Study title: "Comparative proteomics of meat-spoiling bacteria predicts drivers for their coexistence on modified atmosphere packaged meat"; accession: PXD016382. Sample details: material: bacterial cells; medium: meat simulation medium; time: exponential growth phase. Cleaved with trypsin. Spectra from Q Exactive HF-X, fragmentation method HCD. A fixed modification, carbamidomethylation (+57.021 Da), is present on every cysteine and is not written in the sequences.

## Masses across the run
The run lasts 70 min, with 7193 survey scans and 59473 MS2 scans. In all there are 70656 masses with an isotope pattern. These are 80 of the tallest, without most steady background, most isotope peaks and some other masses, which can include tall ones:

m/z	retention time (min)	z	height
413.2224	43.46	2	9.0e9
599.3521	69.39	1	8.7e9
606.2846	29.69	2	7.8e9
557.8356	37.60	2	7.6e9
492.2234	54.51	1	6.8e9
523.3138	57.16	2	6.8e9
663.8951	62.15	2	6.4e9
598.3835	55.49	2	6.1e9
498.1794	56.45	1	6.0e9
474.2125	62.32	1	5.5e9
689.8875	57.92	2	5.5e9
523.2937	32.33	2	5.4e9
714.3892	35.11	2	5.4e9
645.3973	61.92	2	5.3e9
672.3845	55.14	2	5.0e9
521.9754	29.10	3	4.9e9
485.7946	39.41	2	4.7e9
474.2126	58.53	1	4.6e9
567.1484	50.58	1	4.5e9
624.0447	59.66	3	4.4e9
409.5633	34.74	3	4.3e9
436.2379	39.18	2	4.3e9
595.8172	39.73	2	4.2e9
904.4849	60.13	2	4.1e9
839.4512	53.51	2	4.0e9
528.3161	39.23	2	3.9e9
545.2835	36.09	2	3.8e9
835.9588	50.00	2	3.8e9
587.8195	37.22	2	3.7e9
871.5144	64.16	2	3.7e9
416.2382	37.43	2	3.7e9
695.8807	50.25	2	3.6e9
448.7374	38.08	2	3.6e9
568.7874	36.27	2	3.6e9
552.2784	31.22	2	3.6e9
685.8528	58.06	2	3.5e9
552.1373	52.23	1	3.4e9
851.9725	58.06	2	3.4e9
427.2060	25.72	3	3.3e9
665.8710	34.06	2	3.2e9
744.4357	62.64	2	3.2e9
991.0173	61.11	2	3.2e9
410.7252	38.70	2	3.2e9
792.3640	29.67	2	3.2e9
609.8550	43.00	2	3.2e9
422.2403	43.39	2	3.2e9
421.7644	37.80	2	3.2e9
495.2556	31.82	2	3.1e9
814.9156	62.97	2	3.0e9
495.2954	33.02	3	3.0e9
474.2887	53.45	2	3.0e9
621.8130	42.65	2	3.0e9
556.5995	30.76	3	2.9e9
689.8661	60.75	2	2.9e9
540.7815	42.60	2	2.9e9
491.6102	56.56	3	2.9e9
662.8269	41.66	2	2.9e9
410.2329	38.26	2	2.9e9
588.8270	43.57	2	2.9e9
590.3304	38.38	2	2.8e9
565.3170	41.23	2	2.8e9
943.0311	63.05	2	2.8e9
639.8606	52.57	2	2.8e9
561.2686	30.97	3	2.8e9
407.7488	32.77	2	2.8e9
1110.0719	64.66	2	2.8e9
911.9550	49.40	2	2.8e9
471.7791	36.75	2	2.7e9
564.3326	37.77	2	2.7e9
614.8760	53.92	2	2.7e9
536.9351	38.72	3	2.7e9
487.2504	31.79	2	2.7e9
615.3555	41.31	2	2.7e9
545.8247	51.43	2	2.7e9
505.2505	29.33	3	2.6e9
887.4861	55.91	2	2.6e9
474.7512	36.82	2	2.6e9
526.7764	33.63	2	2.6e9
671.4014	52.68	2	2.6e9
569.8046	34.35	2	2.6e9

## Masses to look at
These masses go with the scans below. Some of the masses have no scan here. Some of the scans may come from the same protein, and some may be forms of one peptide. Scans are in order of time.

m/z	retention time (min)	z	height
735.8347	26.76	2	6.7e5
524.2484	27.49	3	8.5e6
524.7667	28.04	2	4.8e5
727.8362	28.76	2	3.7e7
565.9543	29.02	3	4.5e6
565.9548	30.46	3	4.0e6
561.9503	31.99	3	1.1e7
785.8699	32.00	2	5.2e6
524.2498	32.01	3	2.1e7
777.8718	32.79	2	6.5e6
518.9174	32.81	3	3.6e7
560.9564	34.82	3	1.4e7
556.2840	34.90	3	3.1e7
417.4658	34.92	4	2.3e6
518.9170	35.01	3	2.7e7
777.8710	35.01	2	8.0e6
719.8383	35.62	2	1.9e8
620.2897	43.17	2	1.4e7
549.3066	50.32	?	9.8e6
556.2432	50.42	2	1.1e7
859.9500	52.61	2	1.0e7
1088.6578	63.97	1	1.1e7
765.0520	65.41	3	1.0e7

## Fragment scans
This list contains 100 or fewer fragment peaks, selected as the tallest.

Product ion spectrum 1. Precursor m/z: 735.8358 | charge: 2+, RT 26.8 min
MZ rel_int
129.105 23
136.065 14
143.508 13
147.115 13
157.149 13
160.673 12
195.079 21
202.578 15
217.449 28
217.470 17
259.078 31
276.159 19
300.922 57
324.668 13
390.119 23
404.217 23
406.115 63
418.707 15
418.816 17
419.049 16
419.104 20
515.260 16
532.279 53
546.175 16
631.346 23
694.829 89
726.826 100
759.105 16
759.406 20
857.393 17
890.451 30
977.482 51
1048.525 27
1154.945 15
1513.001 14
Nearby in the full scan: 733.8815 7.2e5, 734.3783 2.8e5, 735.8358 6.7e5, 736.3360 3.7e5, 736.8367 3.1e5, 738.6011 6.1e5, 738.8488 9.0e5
Fragment assignments:
129.105,y1-H2O+
147.115,y1+
259.078,b2-NH3+
276.159,y2+
404.217,y3+
406.115,b3-NH3+
515.260,y4-NH3+
532.279,y4+
631.346,y5+
726.826,p-H2O++
759.406,y6+
890.451,y7+
977.482,y8+
1048.525,y9+
Assignment: QM(+15.99)M(+15.99)ASMQVQQEK
Estimated confidence: very strong, 99%
From: UPF0154 protein CKN69_09320 (CKN69_09320, A0A2R8A0C9)

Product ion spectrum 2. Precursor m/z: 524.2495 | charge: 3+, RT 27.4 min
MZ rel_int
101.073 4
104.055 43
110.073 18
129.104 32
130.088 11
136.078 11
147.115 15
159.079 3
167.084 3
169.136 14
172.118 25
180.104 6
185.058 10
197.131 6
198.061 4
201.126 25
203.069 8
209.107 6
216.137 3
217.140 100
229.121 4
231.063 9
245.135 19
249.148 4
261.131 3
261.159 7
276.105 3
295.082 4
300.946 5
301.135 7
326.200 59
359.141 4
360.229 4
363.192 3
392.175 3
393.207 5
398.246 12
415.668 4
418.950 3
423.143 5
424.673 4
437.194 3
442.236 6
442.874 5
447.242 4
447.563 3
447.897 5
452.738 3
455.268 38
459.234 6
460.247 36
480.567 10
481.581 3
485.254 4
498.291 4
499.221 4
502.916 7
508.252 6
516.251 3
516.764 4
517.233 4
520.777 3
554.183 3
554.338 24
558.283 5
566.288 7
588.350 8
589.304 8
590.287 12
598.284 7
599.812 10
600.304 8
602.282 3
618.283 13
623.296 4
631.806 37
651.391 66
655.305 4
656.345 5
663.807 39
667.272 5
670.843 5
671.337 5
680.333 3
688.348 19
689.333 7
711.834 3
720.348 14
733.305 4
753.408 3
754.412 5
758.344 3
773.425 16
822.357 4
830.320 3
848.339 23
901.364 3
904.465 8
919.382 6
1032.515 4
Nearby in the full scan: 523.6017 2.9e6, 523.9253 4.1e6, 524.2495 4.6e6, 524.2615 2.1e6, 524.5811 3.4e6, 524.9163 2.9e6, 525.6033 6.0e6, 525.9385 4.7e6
Fragment assignments:
101.073,immonium Q
104.055,immonium M
129.104,y1-H2O+
130.088,y1-NH3+
147.115,y1+
217.140,a2+
245.135,b2+
363.192,y3+
392.175,b3+
423.143,internal M(+15.99)M(+15.99)Q
442.236,y4-H2O+
442.874,y11+++
452.738,y8++
460.247,y4+
480.567,y12+++
502.916,p-CH4SO+++
508.252,y9-NH3++
516.764,y9++
554.183,internal M(+15.99)M(+15.99)QM
558.283,y10-CH4SO++
590.287,y10++
631.806,y11-CH4SO++
663.807,y11++
667.272,b5+
688.348,y12-CH4SO++
711.834,y12-NH3++
720.348,y12++
773.425,y7+
904.465,y8+
Assignment: MLM(+15.99)M(+15.99)QMGQKPSEK
Estimated confidence: very strong, 99%
From: UPF0154 protein CKN69_09320 (CKN69_09320, A0A2R8A0C9)

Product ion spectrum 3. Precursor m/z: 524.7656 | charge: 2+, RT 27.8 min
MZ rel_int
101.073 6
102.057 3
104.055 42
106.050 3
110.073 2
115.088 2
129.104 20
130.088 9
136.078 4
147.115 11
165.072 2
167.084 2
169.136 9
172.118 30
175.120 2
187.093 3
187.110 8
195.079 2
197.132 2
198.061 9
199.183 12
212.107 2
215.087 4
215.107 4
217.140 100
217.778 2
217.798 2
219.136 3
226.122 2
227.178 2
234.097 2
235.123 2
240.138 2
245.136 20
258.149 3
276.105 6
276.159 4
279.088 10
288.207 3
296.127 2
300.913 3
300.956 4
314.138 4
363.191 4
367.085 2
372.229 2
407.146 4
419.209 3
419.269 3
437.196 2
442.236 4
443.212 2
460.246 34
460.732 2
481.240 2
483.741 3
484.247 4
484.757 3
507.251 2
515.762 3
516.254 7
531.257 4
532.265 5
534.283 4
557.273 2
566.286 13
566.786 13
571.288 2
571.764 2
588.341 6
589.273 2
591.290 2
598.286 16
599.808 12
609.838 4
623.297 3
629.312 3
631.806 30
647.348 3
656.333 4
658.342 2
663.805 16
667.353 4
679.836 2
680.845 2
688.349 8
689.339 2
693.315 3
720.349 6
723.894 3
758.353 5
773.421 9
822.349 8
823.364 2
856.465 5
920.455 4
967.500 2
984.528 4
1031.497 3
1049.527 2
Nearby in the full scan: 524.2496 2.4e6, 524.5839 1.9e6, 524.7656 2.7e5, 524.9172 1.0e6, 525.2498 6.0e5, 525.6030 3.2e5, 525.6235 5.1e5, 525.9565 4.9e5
Compared with scan 2, this peptide measures about 522.21 Da lighter. Recurring here: scan 2's y1+, y3+, y4+ and y7+.
Fragment assignments:
101.073,a1+
102.057,immonium E
104.055,immonium M
129.104,y1-H2O+
130.088,y1-NH3+
147.115,y1+
212.107,b2-CH4SO+
258.149,y2-H2O+
276.105,b2+
276.159,y2+
296.127,internal PSE-H2O
314.138,internal PSE
363.191,y3+
442.236,y4-H2O+
443.212,y4-NH3+
460.246,y4+
460.732,y8++
515.762,p-H2O++
516.254,p-NH3++
588.341,y5+
589.273,b5+
773.421,y7+
856.465,y8-CH4SO+
920.455,y8+
Assignment: QM(+15.99)GQKPSEK
Estimated confidence: very strong, 99%
From: UPF0154 protein CKN69_09320 (CKN69_09320, A0A2R8A0C9)

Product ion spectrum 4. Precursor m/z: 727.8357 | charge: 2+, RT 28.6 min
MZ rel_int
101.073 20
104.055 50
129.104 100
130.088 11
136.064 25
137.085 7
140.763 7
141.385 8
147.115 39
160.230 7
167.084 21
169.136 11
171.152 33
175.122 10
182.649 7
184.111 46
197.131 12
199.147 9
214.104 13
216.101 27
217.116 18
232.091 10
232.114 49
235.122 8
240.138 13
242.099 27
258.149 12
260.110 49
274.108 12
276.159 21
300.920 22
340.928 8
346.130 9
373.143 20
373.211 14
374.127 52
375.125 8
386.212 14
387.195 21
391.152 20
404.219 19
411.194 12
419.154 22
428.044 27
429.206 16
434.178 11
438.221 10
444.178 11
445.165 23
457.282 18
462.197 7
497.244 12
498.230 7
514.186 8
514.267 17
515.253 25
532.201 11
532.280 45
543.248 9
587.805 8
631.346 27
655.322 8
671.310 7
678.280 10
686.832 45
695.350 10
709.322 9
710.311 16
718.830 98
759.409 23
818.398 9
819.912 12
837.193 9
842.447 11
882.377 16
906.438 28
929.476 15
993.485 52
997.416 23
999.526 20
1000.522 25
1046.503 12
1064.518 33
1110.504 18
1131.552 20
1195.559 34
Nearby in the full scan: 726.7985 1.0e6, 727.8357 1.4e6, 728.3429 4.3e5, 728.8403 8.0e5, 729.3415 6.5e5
Against scan 1, this peptide measures about 16.00 Da lighter. Recurring here: scan 1's y1+, y2+, y3+, y4+, y5+ and y6+.
Fragment assignments:
101.073,a1+
104.055,immonium M
129.104,y1-H2O+
130.088,y1-NH3+
147.115,y1+
232.114,a2+
242.099,b2-H2O+
258.149,y2-H2O+
260.110,b2+
276.159,y2+
373.143,b3-H2O+
374.127,b3-NH3+
386.212,y3-H2O+
387.195,y3-NH3+
391.152,b3+
404.219,y3+
434.178,internal ASM(+15.99)Q
444.178,b4-H2O+
445.165,b4-NH3+
497.244,y8++
514.267,y4-H2O+
515.253,y4-NH3+
532.201,b5-NH3+
532.280,y4+
631.346,y5+
718.830,p-H2O++
759.409,y6+
842.447,y7-CH4SO+
906.438,y7+
929.476,y8-CH4SO+
993.485,y8+
1000.522,y9-CH4SO+
1046.503,y9-H2O+
1064.518,y9+
1195.559,y10+
Assignment: QMMASM(+15.99)QVQQEK
Estimated confidence: very strong, 99%
From: UPF0154 protein CKN69_09320 (CKN69_09320, A0A2R8A0C9)

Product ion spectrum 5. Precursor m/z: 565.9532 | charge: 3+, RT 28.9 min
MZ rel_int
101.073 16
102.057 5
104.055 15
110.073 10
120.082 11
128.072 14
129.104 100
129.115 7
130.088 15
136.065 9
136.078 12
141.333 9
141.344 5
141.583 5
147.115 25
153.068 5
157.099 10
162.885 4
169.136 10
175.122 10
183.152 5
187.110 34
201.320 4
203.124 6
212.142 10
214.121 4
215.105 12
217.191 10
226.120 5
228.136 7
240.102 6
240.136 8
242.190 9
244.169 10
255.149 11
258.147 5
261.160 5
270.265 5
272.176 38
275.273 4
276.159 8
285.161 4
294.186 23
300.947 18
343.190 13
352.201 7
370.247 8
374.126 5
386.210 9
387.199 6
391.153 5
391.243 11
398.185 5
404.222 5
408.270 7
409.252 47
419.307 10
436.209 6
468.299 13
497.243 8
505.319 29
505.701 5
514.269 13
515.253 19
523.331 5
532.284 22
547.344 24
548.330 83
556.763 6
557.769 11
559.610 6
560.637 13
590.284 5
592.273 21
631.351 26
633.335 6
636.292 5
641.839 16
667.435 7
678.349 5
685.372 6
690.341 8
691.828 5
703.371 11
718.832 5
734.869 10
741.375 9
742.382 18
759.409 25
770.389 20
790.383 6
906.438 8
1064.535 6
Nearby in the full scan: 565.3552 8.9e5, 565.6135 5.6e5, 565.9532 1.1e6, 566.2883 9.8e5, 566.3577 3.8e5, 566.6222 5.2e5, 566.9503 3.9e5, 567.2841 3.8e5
Relative to scan 1, this peptide measures about 225.18 Da heavier. The peaks in common include that scan's y1+, y2+, y3+, y4+, y5+ and y6+.
Fragment assignments:
101.073,immonium Q
102.057,immonium E
104.055,immonium M
129.104,y1-H2O+
130.088,y1-NH3+
147.115,y1+
242.190,b2+
258.147,y2-H2O+
276.159,y2+
343.190,b6-H2O++
370.247,b3+
386.210,y3-H2O+
387.199,y3-NH3+
391.153,internal QMM
404.222,y3+
497.243,y8++
514.269,y4-H2O+
515.253,y4-NH3+
532.284,y4+
631.351,y5+
685.372,b6-H2O+
703.371,b6+
718.832,y12-H2O++
742.382,y6-NH3+
759.409,y6+
906.438,y7+
1064.535,y9+
Assignment: IKQMMASM(+15.99)QVQQEK
Estimated confidence: very strong, 98%
From: UPF0154 protein CKN69_09320 (CKN69_09320, A0A2R8A0C9)

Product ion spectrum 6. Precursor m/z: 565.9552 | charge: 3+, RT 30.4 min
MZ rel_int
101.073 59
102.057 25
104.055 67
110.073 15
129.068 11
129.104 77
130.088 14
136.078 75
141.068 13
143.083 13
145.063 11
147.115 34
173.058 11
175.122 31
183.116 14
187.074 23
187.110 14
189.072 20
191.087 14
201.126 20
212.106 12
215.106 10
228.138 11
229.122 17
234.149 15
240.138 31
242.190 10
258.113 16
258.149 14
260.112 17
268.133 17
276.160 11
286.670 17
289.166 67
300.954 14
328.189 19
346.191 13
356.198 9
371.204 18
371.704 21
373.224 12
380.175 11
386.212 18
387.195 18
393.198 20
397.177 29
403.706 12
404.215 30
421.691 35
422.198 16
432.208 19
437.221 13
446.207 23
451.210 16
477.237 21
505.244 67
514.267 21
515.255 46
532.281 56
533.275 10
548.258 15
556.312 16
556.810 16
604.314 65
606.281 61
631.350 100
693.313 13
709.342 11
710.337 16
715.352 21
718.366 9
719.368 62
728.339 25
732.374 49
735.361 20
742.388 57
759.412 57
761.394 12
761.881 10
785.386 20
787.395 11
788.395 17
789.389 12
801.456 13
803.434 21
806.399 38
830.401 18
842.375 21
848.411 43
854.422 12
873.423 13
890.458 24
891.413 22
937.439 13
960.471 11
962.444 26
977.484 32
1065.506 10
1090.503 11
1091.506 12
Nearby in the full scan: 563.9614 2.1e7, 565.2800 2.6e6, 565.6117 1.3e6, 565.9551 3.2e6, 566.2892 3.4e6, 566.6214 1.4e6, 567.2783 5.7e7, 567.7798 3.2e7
The same precursor as scan 5. A modification may sit on another residue here, which would move the fragments between the two sites. Shared peaks include scan 5's b2+, y1+, y2+, y3+, y4+, y5+ and y6+.
Fragment assignments:
101.073,immonium Q
102.057,immonium E
104.055,immonium M
129.104,y1-H2O+
130.088,y1-NH3+
147.115,y1+
242.190,b2+
258.149,y2-H2O+
276.160,y2+
356.198,internal QVQ
371.204,y6-H2O++
386.212,y3-H2O+
387.195,y3-NH3+
403.706,b7++
404.215,y3+
437.221,y7-NH3++
514.267,y4-H2O+
515.255,y4-NH3+
532.281,y4+
631.350,y5+
719.368,b6+
742.388,y6-NH3+
759.412,y6+
788.395,b7-H2O+
806.399,b7+
873.423,y7-NH3+
890.458,y7+
937.439,b8+
960.471,y8-NH3+
977.484,y8+
1065.506,b9+
Assignment: IKQM(+15.99)MASMQVQQEK
Estimated confidence: moderate, 65%
Not ruled out: IKQMM(+15.99)ASMQVQQEK (very weak, 30%)
From: UPF0154 protein CKN69_09320 (CKN69_09320, A0A2R8A0C9)
Likely also present: DGSTRPNYAQVTDNR [z=3] - b2+ 173.058, y1+ 175.122, y2+ 289.166, y4+ 505.244, y5+ 604.314, b7+ 728.339, y6+ 732.374, b8+ 891.413, b9+ 962.444, b10+ 1090.503

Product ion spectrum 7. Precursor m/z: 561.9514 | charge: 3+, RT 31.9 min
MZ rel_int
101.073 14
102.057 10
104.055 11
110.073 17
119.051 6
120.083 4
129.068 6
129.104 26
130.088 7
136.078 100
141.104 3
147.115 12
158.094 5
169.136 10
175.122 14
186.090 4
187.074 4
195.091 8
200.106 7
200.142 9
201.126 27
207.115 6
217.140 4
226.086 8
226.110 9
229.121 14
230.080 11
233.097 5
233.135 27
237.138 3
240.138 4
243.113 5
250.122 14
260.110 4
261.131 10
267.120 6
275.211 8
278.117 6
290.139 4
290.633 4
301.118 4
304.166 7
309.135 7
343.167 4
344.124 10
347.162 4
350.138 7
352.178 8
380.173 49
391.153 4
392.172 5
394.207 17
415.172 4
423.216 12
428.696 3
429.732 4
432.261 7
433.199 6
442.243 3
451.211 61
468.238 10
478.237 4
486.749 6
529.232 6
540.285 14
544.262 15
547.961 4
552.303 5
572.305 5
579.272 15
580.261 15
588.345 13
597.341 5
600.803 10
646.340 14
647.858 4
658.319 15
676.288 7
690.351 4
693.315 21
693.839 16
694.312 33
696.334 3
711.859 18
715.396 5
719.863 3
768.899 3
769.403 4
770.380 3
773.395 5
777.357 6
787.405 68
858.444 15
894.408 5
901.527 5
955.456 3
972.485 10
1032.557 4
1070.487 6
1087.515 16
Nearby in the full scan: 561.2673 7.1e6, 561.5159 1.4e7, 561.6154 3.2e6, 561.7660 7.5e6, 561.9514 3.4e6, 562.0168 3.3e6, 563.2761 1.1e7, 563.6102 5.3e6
Fragment assignments:
101.073,immonium Q
102.057,immonium E
104.055,immonium M
129.104,y1-H2O+
130.088,y1-NH3+
147.115,y1+
233.135,a2+
261.131,b2+
275.211,y2+
392.172,b3+
540.285,p-CH4SO+++
572.305,y10-NH3++
588.345,y5+
646.340,y11++
711.859,y12++
901.527,y8+
1032.557,y9+
Assignment: M(+15.99)LMMQMGQKPSEKK picked at isotope +1
Estimated confidence: moderate, 75%
From: UPF0154 protein CKN69_09320 (CKN69_09320, A0A2R8A0C9), if the peptide is right

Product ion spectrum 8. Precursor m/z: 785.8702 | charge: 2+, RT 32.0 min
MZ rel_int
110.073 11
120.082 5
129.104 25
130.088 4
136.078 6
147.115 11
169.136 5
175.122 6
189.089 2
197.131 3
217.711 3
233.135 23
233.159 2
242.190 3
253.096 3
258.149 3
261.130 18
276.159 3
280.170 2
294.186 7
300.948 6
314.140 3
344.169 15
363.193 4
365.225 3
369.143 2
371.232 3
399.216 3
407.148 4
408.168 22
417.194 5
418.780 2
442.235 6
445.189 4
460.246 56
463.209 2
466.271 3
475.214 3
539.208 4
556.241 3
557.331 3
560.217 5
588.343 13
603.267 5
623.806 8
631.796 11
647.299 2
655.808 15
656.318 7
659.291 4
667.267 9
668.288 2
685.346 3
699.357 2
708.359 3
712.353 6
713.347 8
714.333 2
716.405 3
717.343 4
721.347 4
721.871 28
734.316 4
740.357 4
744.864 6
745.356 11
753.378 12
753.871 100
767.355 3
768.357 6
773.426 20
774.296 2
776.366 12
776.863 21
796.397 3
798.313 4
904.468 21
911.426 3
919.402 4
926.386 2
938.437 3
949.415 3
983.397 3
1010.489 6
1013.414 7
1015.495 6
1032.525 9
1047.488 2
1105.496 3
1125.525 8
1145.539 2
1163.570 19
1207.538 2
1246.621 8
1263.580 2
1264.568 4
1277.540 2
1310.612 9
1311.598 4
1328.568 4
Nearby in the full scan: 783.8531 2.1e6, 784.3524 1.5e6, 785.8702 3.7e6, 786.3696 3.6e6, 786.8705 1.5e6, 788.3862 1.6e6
The same neutral mass as scan 2, in a different charge state, but 5 min later. A modification may sit on another residue here, which would move the fragments between the two sites. Recurring here: scan 2's b5+, y1+, y3+, y4+, y7+ and y8+.
Fragment assignments:
129.104,y1-H2O+
130.088,y1-NH3+
147.115,y1+
197.131,b2-CH4SO+
233.135,a2+
258.149,y2-H2O+
261.130,b2+
276.159,y2+
314.140,internal PSE
344.169,b3-CH4SO+
363.193,y3+
407.148,internal M(+15.99)MQ
408.168,b3+
442.235,y4-H2O+
445.189,internal QMGQ
460.246,y4+
475.214,b4-CH4SO+
539.208,b4+
588.343,y5+
603.267,b5-CH4SO+
623.806,y11-CH4SO++
647.299,y11-NH3++
655.808,y11++
667.267,b5+
712.353,y12++
716.405,y6+
734.316,b6-CH4SO+
753.871,p-CH4SO++
773.426,y7+
776.863,p-H2O++
798.313,b6+
904.468,y8+
919.402,b8-CH4SO+
983.397,b8+
1015.495,y9-NH3+
1032.525,y9+
1047.488,b9-CH4SO+
1163.570,y10+
1310.612,y11+
Assignment: M(+15.99)LM(+15.99)MQMGQKPSEK
Estimated confidence: very strong, 99%
From: UPF0154 protein CKN69_09320 (CKN69_09320, A0A2R8A0C9)

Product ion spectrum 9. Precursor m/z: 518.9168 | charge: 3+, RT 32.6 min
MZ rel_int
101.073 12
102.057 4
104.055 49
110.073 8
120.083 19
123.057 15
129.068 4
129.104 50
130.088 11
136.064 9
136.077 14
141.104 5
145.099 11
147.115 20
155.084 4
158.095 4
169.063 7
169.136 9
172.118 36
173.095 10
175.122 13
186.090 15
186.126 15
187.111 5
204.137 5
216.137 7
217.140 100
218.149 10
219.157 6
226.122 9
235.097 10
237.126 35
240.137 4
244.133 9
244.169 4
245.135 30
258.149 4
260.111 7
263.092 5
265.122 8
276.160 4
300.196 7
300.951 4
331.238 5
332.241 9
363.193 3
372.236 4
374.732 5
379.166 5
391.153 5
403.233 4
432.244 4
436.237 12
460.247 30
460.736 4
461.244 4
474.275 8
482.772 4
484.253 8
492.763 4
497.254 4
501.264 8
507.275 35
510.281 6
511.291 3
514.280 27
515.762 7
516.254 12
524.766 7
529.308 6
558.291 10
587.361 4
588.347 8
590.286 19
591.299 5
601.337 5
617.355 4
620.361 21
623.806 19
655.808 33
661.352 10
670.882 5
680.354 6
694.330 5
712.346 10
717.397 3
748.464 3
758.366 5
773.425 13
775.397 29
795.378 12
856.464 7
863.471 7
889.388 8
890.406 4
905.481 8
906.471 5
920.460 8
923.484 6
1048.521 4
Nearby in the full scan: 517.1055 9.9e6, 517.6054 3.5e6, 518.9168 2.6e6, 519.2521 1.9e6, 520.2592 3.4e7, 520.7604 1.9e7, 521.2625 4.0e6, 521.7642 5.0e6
Relative to scan 8, this peptide measures about 16.00 Da lighter. The peaks in common include scan 8's y1+, y2+, y3+, y4+, y5+, y7+, y11++ and y12++. Moved by the same mass: that scan's b2+ to 245.135.
Fragment assignments:
101.073,immonium Q
102.057,immonium E
104.055,immonium M
129.104,y1-H2O+
130.088,y1-NH3+
147.115,y1+
173.095,y3-H2O++
217.140,a2+
245.135,b2+
258.149,y2-H2O+
276.160,y2+
363.193,y3+
391.153,internal MMQ
460.247,y4+
460.736,y8++
492.763,y9-CH4SO++
515.762,y9-H2O++
516.254,y9-NH3++
524.766,y9++
558.291,y10-CH4SO++
588.347,y5+
590.286,y10++
623.806,y11-CH4SO++
655.808,y11++
680.354,y12-CH4SO++
712.346,y12++
773.425,y7+
856.464,y8-CH4SO+
920.460,y8+
1048.521,y9+
Assignment: MLMMQM(+15.99)GQKPSEK
Estimated confidence: very strong, 99%
From: UPF0154 protein CKN69_09320 (CKN69_09320, A0A2R8A0C9)

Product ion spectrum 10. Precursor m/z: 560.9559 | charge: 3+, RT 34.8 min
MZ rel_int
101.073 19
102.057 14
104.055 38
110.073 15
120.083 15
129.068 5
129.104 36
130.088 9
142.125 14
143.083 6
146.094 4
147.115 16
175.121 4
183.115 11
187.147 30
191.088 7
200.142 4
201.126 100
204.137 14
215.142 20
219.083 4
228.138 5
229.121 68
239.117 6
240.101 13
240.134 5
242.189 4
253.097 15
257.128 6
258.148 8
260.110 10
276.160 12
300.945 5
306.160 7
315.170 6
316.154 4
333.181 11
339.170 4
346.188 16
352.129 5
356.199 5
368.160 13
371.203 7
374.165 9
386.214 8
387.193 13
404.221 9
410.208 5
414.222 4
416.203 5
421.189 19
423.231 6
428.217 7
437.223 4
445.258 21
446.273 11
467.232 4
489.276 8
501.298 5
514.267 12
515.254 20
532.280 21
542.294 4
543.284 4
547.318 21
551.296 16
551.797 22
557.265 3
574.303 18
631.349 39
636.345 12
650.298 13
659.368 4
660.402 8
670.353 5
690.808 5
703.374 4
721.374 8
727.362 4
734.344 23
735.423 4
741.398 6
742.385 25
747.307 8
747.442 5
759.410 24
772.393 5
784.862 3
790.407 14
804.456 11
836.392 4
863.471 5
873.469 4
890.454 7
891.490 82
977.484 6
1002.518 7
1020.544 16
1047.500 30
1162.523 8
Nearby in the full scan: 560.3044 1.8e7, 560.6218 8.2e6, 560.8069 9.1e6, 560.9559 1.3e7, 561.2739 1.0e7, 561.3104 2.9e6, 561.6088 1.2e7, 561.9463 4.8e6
Fragment assignments:
101.073,immonium Q
102.057,immonium E
104.055,immonium M
129.104,y1-H2O+
130.088,y1-NH3+
147.115,y1+
242.189,b2+
258.148,y2-H2O+
276.160,y2+
356.199,internal QVQ
371.203,y6-H2O++
387.193,y3-NH3+
404.221,y3+
501.298,b4+
514.267,y4-H2O+
515.254,y4-NH3+
532.280,y4+
631.349,y5+
703.374,b6+
741.398,y6-H2O+
742.385,y6-NH3+
759.410,y6+
772.393,b7-H2O+
790.407,b7+
890.454,y7+
977.484,y8+
Assignment: IKQMMASMQVQQEK picked at isotope +1
Estimated confidence: very strong, 99%
From: UPF0154 protein CKN69_09320 (CKN69_09320, A0A2R8A0C9)

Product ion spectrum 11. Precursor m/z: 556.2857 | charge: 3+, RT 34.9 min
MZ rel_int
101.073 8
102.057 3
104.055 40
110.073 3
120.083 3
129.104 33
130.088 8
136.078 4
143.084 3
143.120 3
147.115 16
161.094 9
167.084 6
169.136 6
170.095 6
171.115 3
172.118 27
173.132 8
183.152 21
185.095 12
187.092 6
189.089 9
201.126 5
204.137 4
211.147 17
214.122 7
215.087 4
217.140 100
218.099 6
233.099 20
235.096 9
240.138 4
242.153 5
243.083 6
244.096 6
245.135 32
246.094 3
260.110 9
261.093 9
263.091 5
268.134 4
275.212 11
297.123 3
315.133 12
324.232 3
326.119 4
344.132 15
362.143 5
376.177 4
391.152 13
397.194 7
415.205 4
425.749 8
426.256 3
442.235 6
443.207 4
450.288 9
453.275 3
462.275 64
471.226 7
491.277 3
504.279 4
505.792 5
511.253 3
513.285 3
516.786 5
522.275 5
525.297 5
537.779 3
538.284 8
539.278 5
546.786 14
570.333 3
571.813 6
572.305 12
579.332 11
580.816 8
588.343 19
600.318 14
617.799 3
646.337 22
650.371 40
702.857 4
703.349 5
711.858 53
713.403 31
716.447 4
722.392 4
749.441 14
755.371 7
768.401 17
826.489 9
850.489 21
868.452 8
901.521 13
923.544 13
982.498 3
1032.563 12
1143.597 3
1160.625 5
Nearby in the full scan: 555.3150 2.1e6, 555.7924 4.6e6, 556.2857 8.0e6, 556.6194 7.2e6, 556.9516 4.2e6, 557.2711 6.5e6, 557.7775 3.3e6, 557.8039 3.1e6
Relative to scan 2, this peptide measures about 96.11 Da heavier. Shared peaks include scan 2's b2+ and y1+. Shifted by that mass, divided by the ion's charge: that scan's y11++ to 711.858 (y12++ here), y12++ to 768.401 (y13++ here).
Fragment assignments:
101.073,immonium Q
102.057,immonium E
104.055,immonium M
129.104,y1-H2O+
130.088,y1-NH3+
147.115,y1+
217.140,a2+
245.135,b2+
275.212,y2+
376.177,b3+
391.152,internal MMQ
442.235,internal KPSE
516.786,y9++
570.333,y5-H2O+
571.813,y10-H2O++
572.305,y10-NH3++
580.816,y10++
588.343,y5+
646.337,y11++
702.857,y12-H2O++
703.349,y12-NH3++
711.858,y12++
716.447,y6+
768.401,y13++
826.489,y7-H2O+
901.521,y8+
1032.563,y9+
1143.597,y10-NH3+
1160.625,y10+
Assignment: MLMMQMGQKPSEKK
Estimated confidence: very strong, 99%
From: UPF0154 protein CKN69_09320 (CKN69_09320, A0A2R8A0C9)
Likely also present: EMTVAEFRK [z=2] - b2+ 261.093, b3+ 362.143, y3+ 450.288, y4+ 579.332, y5+ 650.371, y6+ 749.441, y7+ 850.489

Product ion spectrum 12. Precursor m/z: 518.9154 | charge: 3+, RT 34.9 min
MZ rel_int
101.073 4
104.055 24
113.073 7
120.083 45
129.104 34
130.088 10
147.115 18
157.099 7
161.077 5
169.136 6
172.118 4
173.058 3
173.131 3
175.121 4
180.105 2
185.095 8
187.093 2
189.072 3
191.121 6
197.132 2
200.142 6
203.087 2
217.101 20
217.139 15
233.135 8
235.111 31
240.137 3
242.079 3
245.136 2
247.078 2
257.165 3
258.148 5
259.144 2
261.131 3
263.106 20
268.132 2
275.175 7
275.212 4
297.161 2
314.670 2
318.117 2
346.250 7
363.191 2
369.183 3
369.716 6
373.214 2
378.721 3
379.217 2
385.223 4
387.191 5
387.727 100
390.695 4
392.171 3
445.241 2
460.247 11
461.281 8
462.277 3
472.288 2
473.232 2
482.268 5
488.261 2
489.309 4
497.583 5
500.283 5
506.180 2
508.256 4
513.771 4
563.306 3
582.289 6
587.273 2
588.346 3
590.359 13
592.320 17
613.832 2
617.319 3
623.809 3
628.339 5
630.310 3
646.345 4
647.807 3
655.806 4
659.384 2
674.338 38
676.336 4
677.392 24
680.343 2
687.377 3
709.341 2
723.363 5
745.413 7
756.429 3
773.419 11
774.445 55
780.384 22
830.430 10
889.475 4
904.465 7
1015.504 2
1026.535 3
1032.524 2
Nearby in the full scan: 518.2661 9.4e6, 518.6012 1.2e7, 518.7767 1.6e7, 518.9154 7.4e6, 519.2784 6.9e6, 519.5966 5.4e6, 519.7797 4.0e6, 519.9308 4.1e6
The same precursor as scan 9, but 2 min later. A modification may sit on another residue here, which would move the fragments between the two sites. Shared peaks include that scan's b2+, y1+, y3+, y4+, y5+, y7+ and y11++.
Fragment assignments:
101.073,immonium Q
104.055,immonium M
129.104,y1-H2O+
130.088,y1-NH3+
147.115,y1+
217.139,a2+
245.136,b2+
258.148,y2-H2O+
363.191,y3+
392.171,b3+
460.247,y4+
497.583,p-CH4SO+++
508.256,y9-NH3++
582.289,y10++
587.273,b5-CH4SO+
588.346,y5+
623.809,y11-CH4SO++
655.806,y11++
773.419,y7+
904.465,y8+
1015.504,y9-NH3+
1032.524,y9+
Assignment: MLM(+15.99)MQMGQKPSEK
Estimated confidence: moderate, 70%
Not ruled out: M(+15.99)LMMQMGQKPSEK (very weak, 30%)
From: UPF0154 protein CKN69_09320 (CKN69_09320, A0A2R8A0C9)

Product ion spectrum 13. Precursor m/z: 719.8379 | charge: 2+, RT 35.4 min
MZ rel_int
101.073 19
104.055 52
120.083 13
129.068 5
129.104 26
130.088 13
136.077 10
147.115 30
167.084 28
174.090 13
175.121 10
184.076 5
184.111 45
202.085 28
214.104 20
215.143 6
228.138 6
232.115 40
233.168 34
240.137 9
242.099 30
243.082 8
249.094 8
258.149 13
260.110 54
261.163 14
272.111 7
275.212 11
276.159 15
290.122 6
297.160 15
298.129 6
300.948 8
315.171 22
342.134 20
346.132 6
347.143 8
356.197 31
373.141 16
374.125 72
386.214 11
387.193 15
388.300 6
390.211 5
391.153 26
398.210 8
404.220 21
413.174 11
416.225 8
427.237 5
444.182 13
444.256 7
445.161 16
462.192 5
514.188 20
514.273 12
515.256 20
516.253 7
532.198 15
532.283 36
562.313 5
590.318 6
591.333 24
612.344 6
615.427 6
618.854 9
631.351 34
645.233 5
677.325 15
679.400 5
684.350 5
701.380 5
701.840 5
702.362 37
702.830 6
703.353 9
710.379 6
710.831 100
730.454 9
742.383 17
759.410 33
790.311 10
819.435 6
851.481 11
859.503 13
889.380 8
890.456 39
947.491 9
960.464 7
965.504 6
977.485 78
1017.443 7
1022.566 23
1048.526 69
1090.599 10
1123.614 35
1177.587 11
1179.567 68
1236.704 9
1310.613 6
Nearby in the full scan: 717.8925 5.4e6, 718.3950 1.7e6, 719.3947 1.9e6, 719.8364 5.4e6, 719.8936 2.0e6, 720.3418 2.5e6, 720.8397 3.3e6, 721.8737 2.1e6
Compared with scan 4, the neutral mass is about 16.00 Da lighter. The peaks in common include scan 4's b2+, b3+, y1+, y2+, y3+, y4+, y5+ and y6+. Shifted by that mass: scan 4's y7+ to 890.456, y8+ to 977.485, y9+ to 1048.526, y10+ to 1179.567.
Fragment assignments:
101.073,a1+
104.055,immonium M
129.104,y1-H2O+
130.088,y1-NH3+
147.115,y1+
228.138,internal QV
232.115,a2+
242.099,b2-H2O+
243.082,b2-NH3+
258.149,y2-H2O+
260.110,b2+
272.111,internal MAS-H2O
276.159,y2+
290.122,internal MAS
347.143,internal SMQ
356.197,internal QVQ
373.141,b3-H2O+
374.125,b3-NH3+
386.214,y3-H2O+
387.193,y3-NH3+
391.153,b3+
404.220,y3+
444.182,b4-H2O+
445.161,b4-NH3+
462.192,b4+
514.273,y4-H2O+
515.256,y4-NH3+
516.253,y9-NH3++
532.198,b5-NH3+
532.283,y4+
631.351,y5+
710.831,p-H2O++
742.383,y6-NH3+
759.410,y6+
790.311,b7-H2O+
889.380,b8-H2O+
890.456,y7+
960.464,y8-NH3+
977.485,y8+
1017.443,b9-H2O+
1048.526,y9+
1179.567,y10+
1310.613,y11+
Assignment: QMMASMQVQQEK
Estimated confidence: very strong, 99%
From: UPF0154 protein CKN69_09320 (CKN69_09320, A0A2R8A0C9)
Likely also present: NSLTYEDQVIKK [z=2] - b2+ 202.085, y2+ 275.212, b3+ 315.171, y3+ 388.300, y5+ 615.427, y6+ 730.454, y7+ 859.503, y8+ 1022.566, y9+ 1123.614, y10+ 1236.704

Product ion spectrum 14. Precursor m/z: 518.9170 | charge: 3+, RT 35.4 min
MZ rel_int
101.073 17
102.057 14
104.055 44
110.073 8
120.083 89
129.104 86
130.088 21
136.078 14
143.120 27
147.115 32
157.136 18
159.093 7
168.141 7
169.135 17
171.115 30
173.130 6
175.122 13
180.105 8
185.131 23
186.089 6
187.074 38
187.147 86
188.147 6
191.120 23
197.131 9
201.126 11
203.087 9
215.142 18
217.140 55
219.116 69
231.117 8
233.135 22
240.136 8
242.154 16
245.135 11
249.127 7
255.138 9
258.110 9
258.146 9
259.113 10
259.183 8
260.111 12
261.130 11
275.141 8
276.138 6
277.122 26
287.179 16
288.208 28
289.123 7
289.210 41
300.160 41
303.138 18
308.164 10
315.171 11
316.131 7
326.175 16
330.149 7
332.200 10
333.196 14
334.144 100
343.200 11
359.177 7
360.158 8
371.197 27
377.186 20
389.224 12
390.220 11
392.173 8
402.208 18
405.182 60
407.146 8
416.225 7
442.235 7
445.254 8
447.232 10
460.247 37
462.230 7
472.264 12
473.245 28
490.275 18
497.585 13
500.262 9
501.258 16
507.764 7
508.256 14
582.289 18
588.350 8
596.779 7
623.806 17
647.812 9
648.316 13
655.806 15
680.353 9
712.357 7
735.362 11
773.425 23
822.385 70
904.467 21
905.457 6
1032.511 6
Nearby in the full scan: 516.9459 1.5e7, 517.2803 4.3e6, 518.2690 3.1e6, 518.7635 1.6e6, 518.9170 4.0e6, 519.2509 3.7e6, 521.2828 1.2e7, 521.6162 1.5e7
Same precursor as scan 9, but 3 min later. A modification may sit on another residue here, which would move the fragments between the two sites. Shared peaks include scan 9's b2+, y1+, y4+, y7+, y11++ and y12++.
Fragment assignments:
101.073,immonium Q
102.057,immonium E
104.055,immonium M
129.104,y1-H2O+
130.088,y1-NH3+
147.115,y1+
217.140,a2+
245.135,b2+
258.146,y2-H2O+
392.173,b3+
442.235,y4-H2O+
460.247,y4+
497.585,p-CH4SO+++
507.764,y9-H2O++
508.256,y9-NH3++
582.289,y10++
596.779,b10++
623.806,y11-CH4SO++
655.806,y11++
680.353,y12-CH4SO++
712.357,y12++
773.425,y7+
904.467,y8+
Assignment: MLM(+15.99)MQMGQKPSEK
Estimated confidence: strong, 90%
Not ruled out: M(+15.99)LMMQMGQKPSEK (very weak, 5%)
From: UPF0154 protein CKN69_09320 (CKN69_09320, A0A2R8A0C9)

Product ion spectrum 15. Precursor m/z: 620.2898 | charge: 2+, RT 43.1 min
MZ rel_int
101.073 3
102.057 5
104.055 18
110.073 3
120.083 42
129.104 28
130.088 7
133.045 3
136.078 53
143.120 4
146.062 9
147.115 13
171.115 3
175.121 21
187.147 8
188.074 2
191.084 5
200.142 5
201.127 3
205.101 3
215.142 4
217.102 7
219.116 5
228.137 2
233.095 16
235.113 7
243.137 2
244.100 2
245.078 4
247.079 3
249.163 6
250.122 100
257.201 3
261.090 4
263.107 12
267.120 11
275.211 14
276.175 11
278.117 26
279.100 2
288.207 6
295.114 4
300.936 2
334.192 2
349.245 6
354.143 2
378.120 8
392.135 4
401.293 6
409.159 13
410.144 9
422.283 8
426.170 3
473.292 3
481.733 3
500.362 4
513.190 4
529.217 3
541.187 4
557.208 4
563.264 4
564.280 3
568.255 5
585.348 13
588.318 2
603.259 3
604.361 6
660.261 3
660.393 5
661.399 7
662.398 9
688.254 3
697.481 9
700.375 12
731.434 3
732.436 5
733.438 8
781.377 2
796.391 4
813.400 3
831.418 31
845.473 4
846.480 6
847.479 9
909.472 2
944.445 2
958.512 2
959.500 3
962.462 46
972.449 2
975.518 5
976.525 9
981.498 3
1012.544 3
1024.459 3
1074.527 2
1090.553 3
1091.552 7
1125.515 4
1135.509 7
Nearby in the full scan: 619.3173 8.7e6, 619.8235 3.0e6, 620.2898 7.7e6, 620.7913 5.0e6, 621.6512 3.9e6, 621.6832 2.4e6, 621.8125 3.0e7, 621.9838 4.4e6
Fragment assignments:
104.055,immonium M
120.083,immonium F
129.104,y1-H2O+
130.088,y1-NH3+
136.078,immonium Y
147.115,y1+
247.079,internal MD
250.122,a2+
257.201,y2-H2O+
261.090,b2-NH3+
267.120,internal YM-CO
275.211,y2+
276.175,internal FK
278.117,b2+
279.100,internal DY
295.114,internal YM
378.120,internal MMD
392.135,b3-NH3+
409.159,b3+
410.144,internal MDY
422.283,y3+
426.170,internal DYF
481.733,y7++
541.187,internal YMMD
563.264,y8++
585.348,y4+
700.375,y5+
813.400,y6-H2O+
831.418,y6+
944.445,y7-H2O+
962.462,y7+
Assignment: NYMMDYFKK
Estimated confidence: very strong, 99%
From: UPF0154 protein CKN69_09320 (CKN69_09320, A0A2R8A0C9)
Likely also present: FDENACVIIR [z=2] - y1+ 175.121, b2+ 263.107, y2+ 288.207, y3+ 401.293, y4+ 500.362, y5+ 660.393, y6+ 731.434, y7+ 845.473

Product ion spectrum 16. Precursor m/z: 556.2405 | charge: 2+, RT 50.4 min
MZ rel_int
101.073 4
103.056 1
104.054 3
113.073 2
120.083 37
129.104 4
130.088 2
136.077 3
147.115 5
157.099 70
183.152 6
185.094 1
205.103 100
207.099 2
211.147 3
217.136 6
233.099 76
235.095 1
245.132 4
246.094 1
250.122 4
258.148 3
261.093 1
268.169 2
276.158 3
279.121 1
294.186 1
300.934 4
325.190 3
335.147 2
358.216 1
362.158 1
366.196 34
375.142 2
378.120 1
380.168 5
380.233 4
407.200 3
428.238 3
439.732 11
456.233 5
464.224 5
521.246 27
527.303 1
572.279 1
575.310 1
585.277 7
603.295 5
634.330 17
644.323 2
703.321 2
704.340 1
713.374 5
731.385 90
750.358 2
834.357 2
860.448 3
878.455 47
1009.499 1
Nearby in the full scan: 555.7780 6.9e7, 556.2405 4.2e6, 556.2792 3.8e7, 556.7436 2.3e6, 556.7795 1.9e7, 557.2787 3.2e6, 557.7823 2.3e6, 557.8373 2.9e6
Against scan 15, this peptide measures about 128.10 Da lighter. Recurring here: that scan's y1+. Shifted by that mass: that scan's y3+ to 294.186 (y2+ here), y5+ to 572.279 (y4+ here), y6+ to 703.321 (y5+ here), y7+ to 834.357 (y6+ here).
Fragment assignments:
104.054,immonium M
120.083,immonium F
129.104,y1-H2O+
130.088,y1-NH3+
136.077,immonium Y
147.115,y1+
250.122,a2+
261.093,b2-NH3+
294.186,y2+
572.279,y4+
703.321,y5+
834.357,y6+
Assignment: NYMMDYFK
Estimated confidence: strong, 90%
From: UPF0154 protein CKN69_09320 (CKN69_09320, A0A2R8A0C9)
Likely also present: TMFPLGGMEK [z=2] - b2+ 233.099, y2+ 276.158, b3+ 380.168, y3+ 407.200, y4+ 464.224, y5+ 521.246, y6+ 634.330, y7+ 731.385, y8+ 878.455, y9+ 1009.499

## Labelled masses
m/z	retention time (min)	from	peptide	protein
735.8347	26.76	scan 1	QM(+15.99)M(+15.99)ASMQVQQEK	UPF0154 protein CKN69_09320 (A0A2R8A0C9)
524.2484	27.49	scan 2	MLM(+15.99)M(+15.99)QMGQKPSEK	UPF0154 protein CKN69_09320 (A0A2R8A0C9)
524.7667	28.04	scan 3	QM(+15.99)GQKPSEK	UPF0154 protein CKN69_09320 (A0A2R8A0C9)
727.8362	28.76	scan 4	QMMASM(+15.99)QVQQEK	UPF0154 protein CKN69_09320 (A0A2R8A0C9)
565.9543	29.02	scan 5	IKQMMASM(+15.99)QVQQEK	UPF0154 protein CKN69_09320 (A0A2R8A0C9)
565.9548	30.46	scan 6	IKQM(+15.99)MASMQVQQEK (site uncertain)	UPF0154 protein CKN69_09320 (A0A2R8A0C9)
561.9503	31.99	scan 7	M(+15.99)LMMQMGQKPSEKK picked at isotope +1 (uncertain)	UPF0154 protein CKN69_09320 (A0A2R8A0C9), if the peptide is right
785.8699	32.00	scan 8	M(+15.99)LM(+15.99)MQMGQKPSEK	UPF0154 protein CKN69_09320 (A0A2R8A0C9)
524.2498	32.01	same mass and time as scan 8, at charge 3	M(+15.99)LM(+15.99)MQMGQKPSEK	UPF0154 protein CKN69_09320 (A0A2R8A0C9)
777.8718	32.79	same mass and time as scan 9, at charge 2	MLMMQM(+15.99)GQKPSEK	UPF0154 protein CKN69_09320 (A0A2R8A0C9)
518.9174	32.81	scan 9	MLMMQM(+15.99)GQKPSEK	UPF0154 protein CKN69_09320 (A0A2R8A0C9)
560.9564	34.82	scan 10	IKQMMASMQVQQEK picked at isotope +1	UPF0154 protein CKN69_09320 (A0A2R8A0C9)
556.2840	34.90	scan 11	MLMMQMGQKPSEKK	UPF0154 protein CKN69_09320 (A0A2R8A0C9)
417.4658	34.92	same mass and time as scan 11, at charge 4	MLMMQMGQKPSEKK	UPF0154 protein CKN69_09320 (A0A2R8A0C9)
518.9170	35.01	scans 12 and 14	MLM(+15.99)MQMGQKPSEK (site uncertain)	UPF0154 protein CKN69_09320 (A0A2R8A0C9)
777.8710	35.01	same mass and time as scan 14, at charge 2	MLM(+15.99)MQMGQKPSEK (site uncertain)	UPF0154 protein CKN69_09320 (A0A2R8A0C9)
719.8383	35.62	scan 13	QMMASMQVQQEK	UPF0154 protein CKN69_09320 (A0A2R8A0C9)
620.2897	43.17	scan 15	NYMMDYFKK	UPF0154 protein CKN69_09320 (A0A2R8A0C9)
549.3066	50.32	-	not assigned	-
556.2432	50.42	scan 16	NYMMDYFK	UPF0154 protein CKN69_09320 (A0A2R8A0C9)
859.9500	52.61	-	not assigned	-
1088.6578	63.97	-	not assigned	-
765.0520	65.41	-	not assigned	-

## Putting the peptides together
- Scans 1, 2, 3, 4, 5, 6, 8, 9, 10, 11, 12, 13, 14, 15 and 16: 7 peptides of UPF0154 protein CKN69_09320 (CKN69_09320, A0A2R8A0C9). These scans cover residues 27-35 and 46-73 of its 78 residues. Scan 7 may belong here too.